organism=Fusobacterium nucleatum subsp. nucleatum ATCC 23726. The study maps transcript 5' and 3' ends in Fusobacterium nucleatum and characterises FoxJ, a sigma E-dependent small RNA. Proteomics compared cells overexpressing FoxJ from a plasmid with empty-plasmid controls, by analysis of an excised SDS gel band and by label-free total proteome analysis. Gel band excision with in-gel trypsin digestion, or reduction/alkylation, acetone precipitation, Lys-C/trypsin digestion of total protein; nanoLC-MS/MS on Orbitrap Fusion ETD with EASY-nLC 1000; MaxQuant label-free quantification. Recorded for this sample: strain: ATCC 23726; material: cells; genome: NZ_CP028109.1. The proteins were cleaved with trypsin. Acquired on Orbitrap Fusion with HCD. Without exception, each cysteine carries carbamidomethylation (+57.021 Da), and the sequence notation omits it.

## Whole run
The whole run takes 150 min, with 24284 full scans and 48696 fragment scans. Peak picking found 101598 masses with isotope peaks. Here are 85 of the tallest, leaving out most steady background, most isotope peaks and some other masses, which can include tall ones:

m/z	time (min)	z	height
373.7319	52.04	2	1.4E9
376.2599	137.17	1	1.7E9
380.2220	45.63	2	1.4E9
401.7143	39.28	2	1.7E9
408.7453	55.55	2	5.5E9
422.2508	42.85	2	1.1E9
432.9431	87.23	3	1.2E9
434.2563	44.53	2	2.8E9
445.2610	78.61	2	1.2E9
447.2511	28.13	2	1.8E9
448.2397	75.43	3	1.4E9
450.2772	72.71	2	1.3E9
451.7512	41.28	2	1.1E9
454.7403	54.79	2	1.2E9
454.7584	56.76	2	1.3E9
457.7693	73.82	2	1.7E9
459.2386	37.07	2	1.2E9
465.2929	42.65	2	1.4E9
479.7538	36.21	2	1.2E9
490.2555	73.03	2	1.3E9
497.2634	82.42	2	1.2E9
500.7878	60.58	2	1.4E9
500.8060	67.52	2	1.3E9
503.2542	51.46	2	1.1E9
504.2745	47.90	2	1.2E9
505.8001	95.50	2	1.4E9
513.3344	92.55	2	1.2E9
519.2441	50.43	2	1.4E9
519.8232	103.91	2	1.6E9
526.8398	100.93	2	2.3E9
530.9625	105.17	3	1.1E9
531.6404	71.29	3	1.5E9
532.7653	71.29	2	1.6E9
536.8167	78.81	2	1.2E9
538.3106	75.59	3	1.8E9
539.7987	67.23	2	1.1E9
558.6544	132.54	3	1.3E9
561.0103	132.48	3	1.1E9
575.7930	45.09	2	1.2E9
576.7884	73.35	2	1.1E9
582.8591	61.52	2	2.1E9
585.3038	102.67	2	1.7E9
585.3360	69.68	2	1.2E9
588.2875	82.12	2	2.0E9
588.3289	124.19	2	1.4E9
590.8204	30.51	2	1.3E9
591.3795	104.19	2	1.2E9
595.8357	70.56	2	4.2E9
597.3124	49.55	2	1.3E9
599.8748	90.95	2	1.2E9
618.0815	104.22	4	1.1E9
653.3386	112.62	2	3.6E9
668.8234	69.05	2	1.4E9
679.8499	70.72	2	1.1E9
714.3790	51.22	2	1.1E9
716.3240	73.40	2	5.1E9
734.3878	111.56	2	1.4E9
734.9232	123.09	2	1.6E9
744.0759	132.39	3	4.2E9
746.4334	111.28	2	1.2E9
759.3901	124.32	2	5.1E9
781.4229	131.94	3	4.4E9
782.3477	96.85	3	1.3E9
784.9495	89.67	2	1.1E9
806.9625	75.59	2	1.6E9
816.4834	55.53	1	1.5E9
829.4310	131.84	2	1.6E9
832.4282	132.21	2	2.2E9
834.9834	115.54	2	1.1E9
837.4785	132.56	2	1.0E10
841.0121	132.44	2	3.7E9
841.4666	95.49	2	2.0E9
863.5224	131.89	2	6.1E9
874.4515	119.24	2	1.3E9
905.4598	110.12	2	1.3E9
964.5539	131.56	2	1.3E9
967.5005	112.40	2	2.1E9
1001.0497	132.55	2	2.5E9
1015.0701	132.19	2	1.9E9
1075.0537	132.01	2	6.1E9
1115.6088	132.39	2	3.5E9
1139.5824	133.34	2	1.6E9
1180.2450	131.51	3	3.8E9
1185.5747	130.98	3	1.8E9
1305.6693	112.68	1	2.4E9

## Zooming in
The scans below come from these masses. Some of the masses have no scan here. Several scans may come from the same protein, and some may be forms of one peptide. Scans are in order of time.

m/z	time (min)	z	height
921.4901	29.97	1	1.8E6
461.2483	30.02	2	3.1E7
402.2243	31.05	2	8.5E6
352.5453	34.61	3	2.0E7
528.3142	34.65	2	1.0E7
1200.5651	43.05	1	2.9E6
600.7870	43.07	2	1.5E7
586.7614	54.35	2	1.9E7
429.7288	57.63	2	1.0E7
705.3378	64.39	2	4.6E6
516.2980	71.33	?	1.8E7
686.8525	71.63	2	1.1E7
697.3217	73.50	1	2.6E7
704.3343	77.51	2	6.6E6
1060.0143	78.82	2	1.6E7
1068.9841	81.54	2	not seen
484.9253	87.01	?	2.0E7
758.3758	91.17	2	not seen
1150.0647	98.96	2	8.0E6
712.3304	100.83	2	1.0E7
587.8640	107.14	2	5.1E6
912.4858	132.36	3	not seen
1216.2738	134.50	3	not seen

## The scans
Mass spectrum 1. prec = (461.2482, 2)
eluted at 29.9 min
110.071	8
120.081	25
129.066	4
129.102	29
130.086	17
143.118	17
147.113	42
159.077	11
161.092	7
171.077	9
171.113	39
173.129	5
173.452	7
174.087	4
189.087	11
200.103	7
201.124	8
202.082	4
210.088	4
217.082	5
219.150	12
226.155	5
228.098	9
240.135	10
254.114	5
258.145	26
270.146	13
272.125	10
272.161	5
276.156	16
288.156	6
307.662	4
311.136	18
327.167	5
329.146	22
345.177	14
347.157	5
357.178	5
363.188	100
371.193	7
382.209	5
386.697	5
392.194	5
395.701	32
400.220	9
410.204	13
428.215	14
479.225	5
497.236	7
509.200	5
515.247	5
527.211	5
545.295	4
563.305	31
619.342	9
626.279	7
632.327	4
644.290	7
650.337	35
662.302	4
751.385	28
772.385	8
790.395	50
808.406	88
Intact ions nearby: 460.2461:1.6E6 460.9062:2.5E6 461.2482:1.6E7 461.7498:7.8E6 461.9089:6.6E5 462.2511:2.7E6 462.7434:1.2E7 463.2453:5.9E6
Sequences that fit:
1) IGTSTVSEK 0.99
Explained peaks: [(147.113, "y1"), (276.156, "y2"), (363.188, "y3"), (563.305, "y5"), (650.337, "y6"), (751.385, "y7"), (808.406, "y8"), (171.113, "b2"), (272.161, "b3"), (129.102, "y1-18"), (130.086, "y1-17"), (258.145, "y2-18"), (345.177, "y3-18"), (545.295, "y5-18"), (632.327, "y6-18"), (790.395, "y8-18"), (395.701, "y8-18^2"), (143.118, "a2"), (159.077, "int(GT)"), (161.092, "int(TS-28)"), (171.077, "int(TS-18)"), (173.129, "int(TV-28)"), (189.087, "int(TS)"), (201.124, "int(TV)"), (217.082, "int(SE)"), (270.146, "int(STV-18)"), (288.156, "int(STV)"), (347.157, "int(GTST)")]

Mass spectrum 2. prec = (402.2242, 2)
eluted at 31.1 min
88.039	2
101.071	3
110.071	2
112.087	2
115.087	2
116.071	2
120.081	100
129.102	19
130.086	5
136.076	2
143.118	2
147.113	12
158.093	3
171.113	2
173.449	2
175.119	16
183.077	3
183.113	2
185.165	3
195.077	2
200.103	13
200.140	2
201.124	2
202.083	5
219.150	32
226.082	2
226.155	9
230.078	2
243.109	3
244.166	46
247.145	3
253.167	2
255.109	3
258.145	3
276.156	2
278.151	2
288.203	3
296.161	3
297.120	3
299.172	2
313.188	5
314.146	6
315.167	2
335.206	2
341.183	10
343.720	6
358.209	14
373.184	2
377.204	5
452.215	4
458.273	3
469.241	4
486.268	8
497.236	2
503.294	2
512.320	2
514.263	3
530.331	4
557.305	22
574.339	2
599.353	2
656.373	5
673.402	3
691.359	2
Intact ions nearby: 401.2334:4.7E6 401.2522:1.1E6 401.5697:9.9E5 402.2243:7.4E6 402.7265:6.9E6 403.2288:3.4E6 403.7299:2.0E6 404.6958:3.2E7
Sequences that fit:
1) FVAQNPK 0.99
Explained peaks: [(147.113, "y1"), (244.166, "y2"), (358.209, "y3"), (486.268, "y4"), (557.305, "y5"), (656.373, "y6"), (247.145, "b2"), (129.102, "y1-18"), (130.086, "y1-17"), (226.155, "y2-18"), (341.183, "y3-17"), (469.241, "y4-17"), (219.150, "a2"), (143.118, "int(VA-28)"), (171.113, "int(VA)"), (200.103, "int(AQ)"), (243.109, "int(QN)"), (299.172, "int(VAQ)"), (314.146, "int(AQN)"), (101.071, "imm. Q"), (120.081, "imm. F")]

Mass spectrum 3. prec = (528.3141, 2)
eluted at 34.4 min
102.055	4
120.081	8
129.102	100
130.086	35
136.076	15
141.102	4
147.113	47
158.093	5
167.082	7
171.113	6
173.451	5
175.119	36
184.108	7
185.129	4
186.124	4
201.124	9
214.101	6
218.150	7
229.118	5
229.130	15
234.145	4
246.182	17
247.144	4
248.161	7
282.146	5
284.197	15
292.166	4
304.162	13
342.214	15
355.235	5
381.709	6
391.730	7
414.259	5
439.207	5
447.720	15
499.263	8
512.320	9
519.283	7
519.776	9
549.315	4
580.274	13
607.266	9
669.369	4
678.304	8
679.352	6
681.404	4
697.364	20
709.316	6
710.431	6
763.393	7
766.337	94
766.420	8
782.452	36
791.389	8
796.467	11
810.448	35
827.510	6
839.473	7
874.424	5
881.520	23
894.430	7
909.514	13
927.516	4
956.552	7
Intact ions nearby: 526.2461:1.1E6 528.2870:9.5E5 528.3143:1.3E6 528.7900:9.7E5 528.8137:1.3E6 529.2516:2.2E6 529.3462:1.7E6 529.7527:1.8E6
Sequences that fit:
1) VENRPTIVK 0.99
Explained peaks: [(147.113, "y1"), (246.182, "y2"), (827.510, "y7"), (414.259, "y7^2"), (956.552, "y8"), (229.118, "b2"), (499.263, "b4"), (697.364, "b6"), (810.448, "b7"), (909.514, "b8"), (129.102, "y1-18"), (130.086, "y1-17"), (679.352, "b6-18"), (201.124, "a2"), (669.369, "a6"), (782.452, "a7"), (881.520, "a8"), (102.055, "imm. E")]
Likely co-fragmented peptide: YKGEFEER/2 at m/z 529.25, with y1 175.119, b2 292.166, y2 304.162, y4 580.274, y5 709.316, y6 766.337, y7 894.430

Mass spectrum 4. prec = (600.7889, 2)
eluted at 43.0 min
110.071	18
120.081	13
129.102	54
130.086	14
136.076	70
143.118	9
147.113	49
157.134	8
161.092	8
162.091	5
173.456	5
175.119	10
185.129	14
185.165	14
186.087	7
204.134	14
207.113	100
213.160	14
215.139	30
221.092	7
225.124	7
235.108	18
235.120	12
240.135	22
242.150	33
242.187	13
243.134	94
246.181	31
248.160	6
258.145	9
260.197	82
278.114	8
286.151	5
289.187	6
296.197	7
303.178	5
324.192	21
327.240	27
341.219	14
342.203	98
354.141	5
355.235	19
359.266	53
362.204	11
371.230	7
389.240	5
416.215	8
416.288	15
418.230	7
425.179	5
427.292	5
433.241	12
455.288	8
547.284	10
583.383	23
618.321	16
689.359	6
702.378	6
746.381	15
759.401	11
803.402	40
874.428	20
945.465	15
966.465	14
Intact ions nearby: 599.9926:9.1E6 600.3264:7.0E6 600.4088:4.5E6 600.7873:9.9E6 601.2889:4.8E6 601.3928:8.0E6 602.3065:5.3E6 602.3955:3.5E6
Sequences that fit:
1) SFYGGAANANTK 0.99
Explained peaks: [(147.113, "y1"), (248.160, "y2"), (362.204, "y3"), (433.241, "y4"), (547.284, "y5"), (618.321, "y6"), (689.359, "y7"), (746.381, "y8"), (803.402, "y9"), (966.465, "y10"), (235.108, "b2"), (129.102, "y1-18"), (130.086, "y1-17"), (416.215, "y4-17"), (207.113, "a2"), (186.087, "int(GGA)"), (278.114, "int(YGG)"), (120.081, "imm. F"), (136.076, "imm. Y")]

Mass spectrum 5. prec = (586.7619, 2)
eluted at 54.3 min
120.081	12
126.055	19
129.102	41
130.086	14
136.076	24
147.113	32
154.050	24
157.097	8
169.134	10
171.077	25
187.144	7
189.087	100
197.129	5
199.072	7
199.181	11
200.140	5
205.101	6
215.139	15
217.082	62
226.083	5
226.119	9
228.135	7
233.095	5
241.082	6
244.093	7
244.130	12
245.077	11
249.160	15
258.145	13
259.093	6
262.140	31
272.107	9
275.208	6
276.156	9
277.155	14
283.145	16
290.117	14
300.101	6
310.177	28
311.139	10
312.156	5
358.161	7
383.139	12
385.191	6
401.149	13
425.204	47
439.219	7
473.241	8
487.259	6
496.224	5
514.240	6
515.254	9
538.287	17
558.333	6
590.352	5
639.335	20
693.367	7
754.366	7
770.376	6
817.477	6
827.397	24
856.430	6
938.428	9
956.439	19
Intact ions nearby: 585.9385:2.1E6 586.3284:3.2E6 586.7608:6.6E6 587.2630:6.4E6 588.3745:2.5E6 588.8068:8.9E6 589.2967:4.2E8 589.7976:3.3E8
Sequences that fit:
1) SEEGMTLYDK 0.99
Explained peaks: [(147.113, "y1"), (262.140, "y2"), (425.204, "y3"), (538.287, "y4"), (639.335, "y5"), (770.376, "y6"), (827.397, "y7"), (956.439, "y8"), (217.082, "b2"), (129.102, "y1-18"), (130.086, "y1-17"), (244.130, "y2-18"), (938.428, "y8-18"), (199.072, "b2-18"), (189.087, "a2"), (187.144, "int(TL-28)"), (197.129, "int(TL-18)"), (205.101, "int(MT-28)"), (215.139, "int(TL)"), (233.095, "int(MT)"), (241.082, "int(EE-18)"), (249.160, "int(LY-28)"), (259.093, "int(EE)"), (272.107, "int(GMT-18)"), (277.155, "int(LY)"), (290.117, "int(GMT)"), (136.076, "imm. Y")]

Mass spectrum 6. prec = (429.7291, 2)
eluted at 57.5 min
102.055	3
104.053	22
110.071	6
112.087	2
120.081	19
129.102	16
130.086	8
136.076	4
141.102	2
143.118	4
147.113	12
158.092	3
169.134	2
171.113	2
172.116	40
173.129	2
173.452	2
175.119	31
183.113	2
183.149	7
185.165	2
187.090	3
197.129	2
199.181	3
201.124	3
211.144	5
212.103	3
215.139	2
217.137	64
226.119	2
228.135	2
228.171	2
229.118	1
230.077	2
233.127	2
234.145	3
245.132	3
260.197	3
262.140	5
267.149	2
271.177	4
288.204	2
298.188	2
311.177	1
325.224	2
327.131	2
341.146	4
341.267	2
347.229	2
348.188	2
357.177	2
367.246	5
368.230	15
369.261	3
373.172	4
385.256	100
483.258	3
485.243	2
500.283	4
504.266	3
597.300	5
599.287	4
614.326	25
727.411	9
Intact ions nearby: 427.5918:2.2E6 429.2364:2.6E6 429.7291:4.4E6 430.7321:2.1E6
Sequences that fit:
1) MINDPLR 0.99
Explained peaks: [(175.119, "y1"), (288.204, "y2"), (385.256, "y3"), (500.283, "y4"), (614.326, "y5"), (727.411, "y6"), (245.132, "b2"), (158.092, "y1-17"), (271.177, "y2-17"), (367.246, "y3-18"), (368.230, "y3-17"), (483.258, "y4-17"), (597.300, "y5-17"), (217.137, "a2"), (183.149, "int(PL-28)"), (211.144, "int(PL)"), (228.135, "int(IN)"), (230.077, "int(ND)"), (327.131, "int(NDP)"), (104.053, "imm. M"), (112.087, "imm. R-17")]

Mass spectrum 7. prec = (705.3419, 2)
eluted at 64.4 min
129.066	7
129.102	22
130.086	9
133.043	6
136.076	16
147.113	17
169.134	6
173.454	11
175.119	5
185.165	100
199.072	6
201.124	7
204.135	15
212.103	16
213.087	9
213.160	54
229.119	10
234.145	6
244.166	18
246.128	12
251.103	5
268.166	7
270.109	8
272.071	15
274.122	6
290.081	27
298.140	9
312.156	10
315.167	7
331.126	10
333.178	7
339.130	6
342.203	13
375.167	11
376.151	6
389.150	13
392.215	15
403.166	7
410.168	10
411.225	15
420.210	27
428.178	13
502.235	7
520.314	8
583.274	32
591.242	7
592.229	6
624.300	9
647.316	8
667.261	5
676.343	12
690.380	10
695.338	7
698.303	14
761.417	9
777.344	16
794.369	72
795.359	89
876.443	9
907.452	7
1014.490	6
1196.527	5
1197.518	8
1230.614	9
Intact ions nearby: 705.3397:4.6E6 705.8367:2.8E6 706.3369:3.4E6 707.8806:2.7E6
Sequences that fit: unidentified

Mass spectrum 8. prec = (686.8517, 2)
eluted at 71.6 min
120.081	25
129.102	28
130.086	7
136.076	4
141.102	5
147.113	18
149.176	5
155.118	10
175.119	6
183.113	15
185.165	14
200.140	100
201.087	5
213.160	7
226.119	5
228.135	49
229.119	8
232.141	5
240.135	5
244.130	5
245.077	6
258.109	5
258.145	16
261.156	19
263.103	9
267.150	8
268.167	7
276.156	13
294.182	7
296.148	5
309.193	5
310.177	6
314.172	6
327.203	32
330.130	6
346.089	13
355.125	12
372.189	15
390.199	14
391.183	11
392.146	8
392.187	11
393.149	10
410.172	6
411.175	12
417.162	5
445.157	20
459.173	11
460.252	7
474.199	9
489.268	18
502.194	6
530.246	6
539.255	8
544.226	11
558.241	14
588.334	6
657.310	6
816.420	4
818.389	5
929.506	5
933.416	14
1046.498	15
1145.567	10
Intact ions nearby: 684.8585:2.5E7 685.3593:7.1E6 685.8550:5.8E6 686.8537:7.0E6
Sequences that fit:
1) NLVIDDDVVENK 0.99
Explained peaks: [(147.113, "y1"), (261.156, "y2"), (390.199, "y3"), (489.268, "y4"), (588.334, "y5"), (818.389, "y7"), (933.416, "y8"), (1046.498, "y9"), (1145.567, "y10"), (228.135, "b2"), (327.203, "b3"), (129.102, "y1-18"), (130.086, "y1-17"), (244.130, "y2-17"), (372.189, "y3-18"), (309.193, "b3-18"), (310.177, "b3-17"), (200.140, "a2"), (185.165, "int(LV-28)"), (213.160, "int(LV)"), (229.119, "int(ID)"), (314.172, "int(DVV)"), (330.130, "int(DDV)"), (346.089, "int(DDD)"), (445.157, "int(DDDV)"), (459.173, "int(IDDD)")]

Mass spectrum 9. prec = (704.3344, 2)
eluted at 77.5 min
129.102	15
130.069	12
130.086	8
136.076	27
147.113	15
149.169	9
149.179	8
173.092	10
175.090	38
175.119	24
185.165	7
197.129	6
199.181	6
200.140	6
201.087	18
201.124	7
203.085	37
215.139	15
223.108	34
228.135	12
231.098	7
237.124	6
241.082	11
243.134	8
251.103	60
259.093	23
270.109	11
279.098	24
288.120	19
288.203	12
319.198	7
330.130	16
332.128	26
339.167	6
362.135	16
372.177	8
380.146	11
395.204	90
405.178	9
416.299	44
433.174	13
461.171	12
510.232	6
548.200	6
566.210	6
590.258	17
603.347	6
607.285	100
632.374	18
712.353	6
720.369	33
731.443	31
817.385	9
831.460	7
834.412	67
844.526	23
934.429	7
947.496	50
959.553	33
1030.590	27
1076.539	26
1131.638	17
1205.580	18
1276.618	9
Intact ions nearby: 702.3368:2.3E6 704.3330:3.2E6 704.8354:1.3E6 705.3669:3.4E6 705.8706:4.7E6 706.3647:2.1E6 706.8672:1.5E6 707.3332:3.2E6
Sequences that fit:
1) MAEELNLPN[Deamidated]GYR 0.98
Explained peaks: [(175.119, "y1"), (395.204, "y3"), (510.232, "y4"), (607.285, "y5"), (720.369, "y6"), (834.412, "y7"), (947.496, "y8"), (1076.539, "y9"), (1205.580, "y10"), (1276.618, "y11"), (203.085, "b2"), (332.128, "b3"), (461.171, "b4"), (590.258, "y5-17"), (817.385, "y7-17"), (175.090, "a2"), (433.174, "a4"), (173.092, "int(AE-28)"), (200.140, "int(LN-28)"), (201.087, "int(AE)"), (215.139, "int(EL-28)"), (228.135, "int(LN)"), (231.098, "int(EE-28)"), (241.082, "int(EE-18)"), (243.134, "int(EL)"), (259.093, "int(EE)"), (270.109, "int(PN[Deamidated]G)"), (330.130, "int(AEE)"), (372.177, "int(EEL)"), (136.076, "imm. Y")]

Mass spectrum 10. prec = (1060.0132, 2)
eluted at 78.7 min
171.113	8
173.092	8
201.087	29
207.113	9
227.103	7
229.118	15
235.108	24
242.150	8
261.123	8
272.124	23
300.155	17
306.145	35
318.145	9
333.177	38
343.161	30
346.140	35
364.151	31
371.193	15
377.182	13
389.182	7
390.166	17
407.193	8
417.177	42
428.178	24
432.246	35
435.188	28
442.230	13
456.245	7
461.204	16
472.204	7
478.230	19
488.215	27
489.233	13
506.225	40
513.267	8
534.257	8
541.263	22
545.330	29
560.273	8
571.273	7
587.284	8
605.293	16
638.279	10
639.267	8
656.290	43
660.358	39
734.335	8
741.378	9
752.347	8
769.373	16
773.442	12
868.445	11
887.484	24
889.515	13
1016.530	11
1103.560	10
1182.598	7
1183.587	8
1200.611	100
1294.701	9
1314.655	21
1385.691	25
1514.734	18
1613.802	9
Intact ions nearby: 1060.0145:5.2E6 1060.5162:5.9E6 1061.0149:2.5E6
Sequences that fit:
1) EAYAAVEANPSENIDIVGEK 0.99
Explained peaks: [(333.177, "y3"), (432.246, "y4"), (545.330, "y5"), (660.358, "y6"), (773.442, "y7"), (887.484, "y8"), (1016.530, "y9"), (1103.560, "y10"), (1200.611, "y11"), (1314.655, "y12"), (1385.691, "y13"), (1514.734, "y14"), (1613.802, "y15"), (201.087, "b2"), (364.151, "b3"), (435.188, "b4"), (506.225, "b5"), (605.293, "b6"), (734.335, "b7"), (1182.598, "y11-18"), (1183.587, "y11-17"), (346.140, "b3-18"), (417.177, "b4-18"), (488.215, "b5-18"), (587.284, "b6-18"), (173.092, "a2"), (407.193, "a4"), (478.230, "a5"), (171.113, "int(AV)"), (207.113, "int(AY-28)"), (229.118, "int(VE)"), (235.108, "int(AY)"), (242.150, "int(AAV)"), (300.155, "int(AVE)"), (306.145, "int(AYA)"), (343.161, "int(NID)"), (371.193, "int(AAVE)"), (377.182, "int(AYAA)"), (428.178, "int(NPSE)"), (456.245, "int(NIDI)"), (472.204, "int(ENID)"), (541.263, "int(PSENI)"), (656.290, "int(PSENID)")]

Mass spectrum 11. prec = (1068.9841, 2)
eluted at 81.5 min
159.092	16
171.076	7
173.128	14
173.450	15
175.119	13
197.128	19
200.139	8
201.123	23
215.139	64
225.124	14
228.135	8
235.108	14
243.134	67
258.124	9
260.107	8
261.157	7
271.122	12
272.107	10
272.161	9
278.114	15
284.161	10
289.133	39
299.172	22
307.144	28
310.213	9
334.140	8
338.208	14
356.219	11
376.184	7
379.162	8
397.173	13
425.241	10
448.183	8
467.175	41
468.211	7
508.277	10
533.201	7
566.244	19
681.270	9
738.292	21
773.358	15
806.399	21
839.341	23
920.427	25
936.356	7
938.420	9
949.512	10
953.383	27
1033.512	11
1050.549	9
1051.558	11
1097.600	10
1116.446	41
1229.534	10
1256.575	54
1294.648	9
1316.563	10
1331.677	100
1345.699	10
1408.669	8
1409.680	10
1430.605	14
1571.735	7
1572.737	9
Sequences that fit:
1) ELISTYNSIYNTGDVCKC 0.99
Explained peaks: [(307.144, "y2"), (467.175, "y3"), (566.244, "y4"), (681.270, "y5"), (738.292, "y6"), (839.341, "y7"), (953.383, "y8"), (1116.446, "y9"), (1229.534, "y10"), (1316.563, "y11"), (1430.605, "y12"), (243.134, "b2"), (356.219, "b3"), (1571.735, "b14"), (289.133, "y2-18"), (936.356, "y8-17"), (225.124, "b2-18"), (338.208, "b3-18"), (425.241, "b4-18"), (215.139, "a2"), (379.162, "int(TYN)"), (1572.737, "b14 M+1")]

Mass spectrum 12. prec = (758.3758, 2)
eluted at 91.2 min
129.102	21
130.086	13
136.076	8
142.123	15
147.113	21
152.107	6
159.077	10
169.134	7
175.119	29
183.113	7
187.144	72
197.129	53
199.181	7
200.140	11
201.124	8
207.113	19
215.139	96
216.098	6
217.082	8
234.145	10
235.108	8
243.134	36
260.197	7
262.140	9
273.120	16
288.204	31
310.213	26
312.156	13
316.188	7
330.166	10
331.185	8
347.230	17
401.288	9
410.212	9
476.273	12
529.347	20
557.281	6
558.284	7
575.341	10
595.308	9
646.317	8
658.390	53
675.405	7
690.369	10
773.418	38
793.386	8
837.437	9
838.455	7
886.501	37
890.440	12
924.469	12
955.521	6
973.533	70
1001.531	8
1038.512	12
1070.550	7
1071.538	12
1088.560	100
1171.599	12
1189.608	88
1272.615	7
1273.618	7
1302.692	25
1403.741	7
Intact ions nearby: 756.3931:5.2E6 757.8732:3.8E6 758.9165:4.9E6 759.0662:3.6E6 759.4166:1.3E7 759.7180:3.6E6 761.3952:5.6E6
Sequences that fit:
1) LESFNSFDVESIK picked at isotope +1 0.99
Explained peaks: [(147.113, "y1"), (260.197, "y2"), (347.230, "y3"), (476.273, "y4"), (575.341, "y5"), (690.369, "y6"), (837.437, "y7"), (924.469, "y8"), (1038.512, "y9"), (1272.615, "y11"), (243.134, "b2"), (330.166, "b3"), (129.102, "y1-18"), (130.086, "y1-17"), (312.156, "b3-18"), (215.139, "a2"), (1273.618, "y11 M+1")]

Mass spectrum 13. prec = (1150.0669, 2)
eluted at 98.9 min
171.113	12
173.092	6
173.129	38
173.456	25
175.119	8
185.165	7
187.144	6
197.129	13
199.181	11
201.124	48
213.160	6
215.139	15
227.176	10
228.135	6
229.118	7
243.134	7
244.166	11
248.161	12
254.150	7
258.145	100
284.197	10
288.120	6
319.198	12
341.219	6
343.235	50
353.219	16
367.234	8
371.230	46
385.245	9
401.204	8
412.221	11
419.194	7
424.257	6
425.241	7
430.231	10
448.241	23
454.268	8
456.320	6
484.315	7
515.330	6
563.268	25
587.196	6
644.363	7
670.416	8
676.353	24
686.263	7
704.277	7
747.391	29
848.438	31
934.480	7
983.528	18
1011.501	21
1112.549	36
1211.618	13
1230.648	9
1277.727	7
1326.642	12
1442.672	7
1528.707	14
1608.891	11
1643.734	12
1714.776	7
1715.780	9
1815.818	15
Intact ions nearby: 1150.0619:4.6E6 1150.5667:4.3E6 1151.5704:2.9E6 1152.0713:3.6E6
Sequences that fit:
1) SIGIITADSDDVTYTALDEATK 0.99
Explained peaks: [(248.161, "y2"), (319.198, "y3"), (448.241, "y4"), (563.268, "y5"), (676.353, "y6"), (747.391, "y7"), (848.438, "y8"), (1011.501, "y9"), (1112.549, "y10"), (1211.618, "y11"), (1326.642, "y12"), (1528.707, "y14"), (1643.734, "y15"), (1714.776, "y16"), (1815.818, "y17"), (201.124, "b2"), (258.145, "b3"), (371.230, "b4"), (484.315, "b5"), (430.231, "y4-18"), (353.219, "b4-18"), (173.129, "a2"), (343.235, "a4"), (456.320, "a5"), (171.113, "int(IG)"), (173.092, "int(TA)"), (187.144, "int(IT-28)"), (197.129, "int(IT-18)"), (199.181, "int(II-28)"), (215.139, "int(IT)"), (227.176, "int(II)"), (229.118, "int(LD)"), (284.197, "int(IGI)"), (288.120, "int(TAD)"), (385.245, "int(GIIT)"), (401.204, "int(ITAD)"), (1715.780, "y16 M+1")]

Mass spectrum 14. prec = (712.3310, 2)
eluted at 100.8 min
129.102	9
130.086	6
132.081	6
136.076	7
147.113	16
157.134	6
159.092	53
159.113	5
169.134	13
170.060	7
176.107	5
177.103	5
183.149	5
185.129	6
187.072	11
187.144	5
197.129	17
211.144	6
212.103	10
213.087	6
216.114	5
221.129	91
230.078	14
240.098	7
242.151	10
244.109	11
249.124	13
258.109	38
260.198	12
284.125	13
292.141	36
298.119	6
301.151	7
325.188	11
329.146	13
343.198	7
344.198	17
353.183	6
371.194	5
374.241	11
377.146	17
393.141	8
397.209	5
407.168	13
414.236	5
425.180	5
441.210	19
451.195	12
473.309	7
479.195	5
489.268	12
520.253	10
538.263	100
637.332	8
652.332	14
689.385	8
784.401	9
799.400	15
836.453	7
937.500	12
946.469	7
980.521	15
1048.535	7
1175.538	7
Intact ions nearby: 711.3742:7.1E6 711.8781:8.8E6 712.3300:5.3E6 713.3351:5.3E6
Sequences that fit:
1) TFNDFFYDNLK 0.99
Explained peaks: [(147.113, "y1"), (260.198, "y2"), (374.241, "y3"), (489.268, "y4"), (652.332, "y5"), (799.400, "y6"), (946.469, "y7"), (1175.538, "y9"), (249.124, "b2"), (129.102, "y1-18"), (130.086, "y1-17"), (221.129, "a2"), (377.146, "int(FND)"), (393.141, "int(YDN)"), (136.076, "imm. Y")]
Likely co-fragmented peptide: IGWQTFTDNVIK/2 at m/z 711.38, with y4 473.309, y6 689.385, y7 836.453, y8 937.500

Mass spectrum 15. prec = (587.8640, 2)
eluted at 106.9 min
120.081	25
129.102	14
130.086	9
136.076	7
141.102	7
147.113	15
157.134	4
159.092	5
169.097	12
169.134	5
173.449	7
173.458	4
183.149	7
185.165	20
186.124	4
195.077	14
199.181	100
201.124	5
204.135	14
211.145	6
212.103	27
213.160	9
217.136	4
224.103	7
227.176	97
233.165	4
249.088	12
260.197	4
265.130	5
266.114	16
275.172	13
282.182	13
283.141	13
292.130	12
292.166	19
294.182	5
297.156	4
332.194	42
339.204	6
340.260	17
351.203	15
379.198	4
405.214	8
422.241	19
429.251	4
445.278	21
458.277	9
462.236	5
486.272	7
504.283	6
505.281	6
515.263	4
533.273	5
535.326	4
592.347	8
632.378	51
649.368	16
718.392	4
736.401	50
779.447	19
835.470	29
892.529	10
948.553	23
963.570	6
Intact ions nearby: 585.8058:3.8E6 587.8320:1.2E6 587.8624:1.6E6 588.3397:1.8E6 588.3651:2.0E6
Sequences that fit:
1) ILLVSGFLGAGK 0.99
Explained peaks: [(147.113, "y1"), (204.135, "y2"), (275.172, "y3"), (332.194, "y4"), (445.278, "y5"), (592.347, "y6"), (649.368, "y7"), (736.401, "y8"), (835.470, "y9"), (948.553, "y10"), (227.176, "b2"), (340.260, "b3"), (129.102, "y1-18"), (130.086, "y1-17"), (186.124, "y2-18"), (718.392, "y8-18"), (199.181, "a2"), (185.165, "int(LV-28)"), (213.160, "int(LV)"), (292.130, "int(SGF)"), (405.214, "int(SGFL)"), (120.081, "imm. F")]

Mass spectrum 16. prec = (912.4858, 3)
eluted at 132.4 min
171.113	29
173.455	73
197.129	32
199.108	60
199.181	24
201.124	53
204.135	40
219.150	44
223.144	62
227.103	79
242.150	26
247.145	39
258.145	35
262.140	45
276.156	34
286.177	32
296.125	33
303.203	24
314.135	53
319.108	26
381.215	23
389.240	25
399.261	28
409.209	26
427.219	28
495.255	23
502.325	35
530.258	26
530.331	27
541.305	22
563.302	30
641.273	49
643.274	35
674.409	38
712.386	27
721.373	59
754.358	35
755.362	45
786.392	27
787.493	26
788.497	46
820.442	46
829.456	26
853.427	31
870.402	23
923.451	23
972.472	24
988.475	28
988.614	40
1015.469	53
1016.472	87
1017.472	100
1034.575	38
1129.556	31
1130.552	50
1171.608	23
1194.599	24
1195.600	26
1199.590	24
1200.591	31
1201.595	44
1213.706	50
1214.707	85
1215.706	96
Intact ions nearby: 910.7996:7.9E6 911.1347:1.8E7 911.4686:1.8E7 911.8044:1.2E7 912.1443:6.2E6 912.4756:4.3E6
Sequences that fit:
1) FVLGGAANVINN[Deamidated]LAALGANVYCGGLVGK picked at isotope +2 0.50
2) FVLGGAANVIN[Deamidated]NLAALGANVYCGGLVGK picked at isotope +2 0.35
Explained peaks, assuming the first: [(204.135, "y2"), (303.203, "y3"), (530.331, "y6"), (853.427, "y8"), (427.219, "y8^2"), (1194.599, "y12"), (247.145, "b2"), (829.456, "b9"), (1171.608, "b12"), (286.177, "y3-17"), (399.261, "y4-17"), (712.386, "b8-18"), (219.150, "a2"), (1195.600, "y12 M+1")]

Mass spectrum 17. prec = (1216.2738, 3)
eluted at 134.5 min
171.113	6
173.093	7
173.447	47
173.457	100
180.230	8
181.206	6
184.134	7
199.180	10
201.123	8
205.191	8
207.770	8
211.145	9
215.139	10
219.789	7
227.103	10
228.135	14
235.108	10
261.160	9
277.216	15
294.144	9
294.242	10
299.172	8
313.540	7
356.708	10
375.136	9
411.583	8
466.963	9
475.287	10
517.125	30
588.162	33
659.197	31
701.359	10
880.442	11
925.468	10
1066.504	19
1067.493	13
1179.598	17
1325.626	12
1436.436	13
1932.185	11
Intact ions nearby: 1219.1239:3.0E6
Sequences that fit: no peptide assigned

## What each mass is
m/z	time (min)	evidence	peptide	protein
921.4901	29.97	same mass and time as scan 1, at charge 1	IGTSTVSEK	rfaE
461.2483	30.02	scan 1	IGTSTVSEK	rfaE
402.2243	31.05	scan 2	FVAQNPK	eutL
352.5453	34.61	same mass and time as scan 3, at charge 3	VENRPTIVK	rfaE
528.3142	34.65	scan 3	VENRPTIVK	rfaE
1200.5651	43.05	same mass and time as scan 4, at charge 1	SFYGGAANANTK	eutL
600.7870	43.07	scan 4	SFYGGAANANTK	eutL
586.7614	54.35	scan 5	SEEGMTLYDK	rfaE
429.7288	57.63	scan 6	MINDPLR	eutL
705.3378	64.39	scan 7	unassigned	-
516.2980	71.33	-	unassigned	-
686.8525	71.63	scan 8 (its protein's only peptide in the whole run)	NLVIDDDVVENK	rodA (rests on one peptide)
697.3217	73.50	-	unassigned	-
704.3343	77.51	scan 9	MAEELNLPN[Deamidated]GYR	eutL
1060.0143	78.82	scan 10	EAYAAVEANPSENIDIVGEK	rfaE
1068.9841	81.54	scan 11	ELISTYNSIYNTGDVCKC	rfaE
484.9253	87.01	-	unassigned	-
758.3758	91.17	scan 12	LESFNSFDVESIK picked at isotope +1	CobW/P47K family protein (D5RDV3)
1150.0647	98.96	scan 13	SIGIITADSDDVTYTALDEATK	eutL
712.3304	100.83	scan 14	TFNDFFYDNLK	CobW/P47K family protein (D5RDV3)
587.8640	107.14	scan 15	ILLVSGFLGAGK	CobW/P47K family protein (D5RDV3)
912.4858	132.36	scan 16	FVLGGAANVINN[Deamidated]LAALGANVYCGGLVGK picked at isotope +2 (uncertain)	rfaE
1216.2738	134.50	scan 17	unassigned	-

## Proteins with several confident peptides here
- Scans 1, 3, 5, 10, 11 and 16: 6 peptides of Bifunctional protein RfaE, domain I (rfaE, D5RFR1). These scans cover residues 49-76, 99-107, 203-222, 237-246 and 300-326 of its 326 residues.
- Scans 2, 4, 6, 9 and 13: 5 peptides of BMC domain protein (eutL, D5RF36). These scans cover residues 5-11, 27-60, 71-82 and 213-219 of its 221 residues.
- Scans 12, 14 and 15: 3 peptides of CobW/P47K family protein (HMPREF0397_1388, D5RDV3). These scans cover residues 3-14, 130-140 and 150-162 of its 294 residues.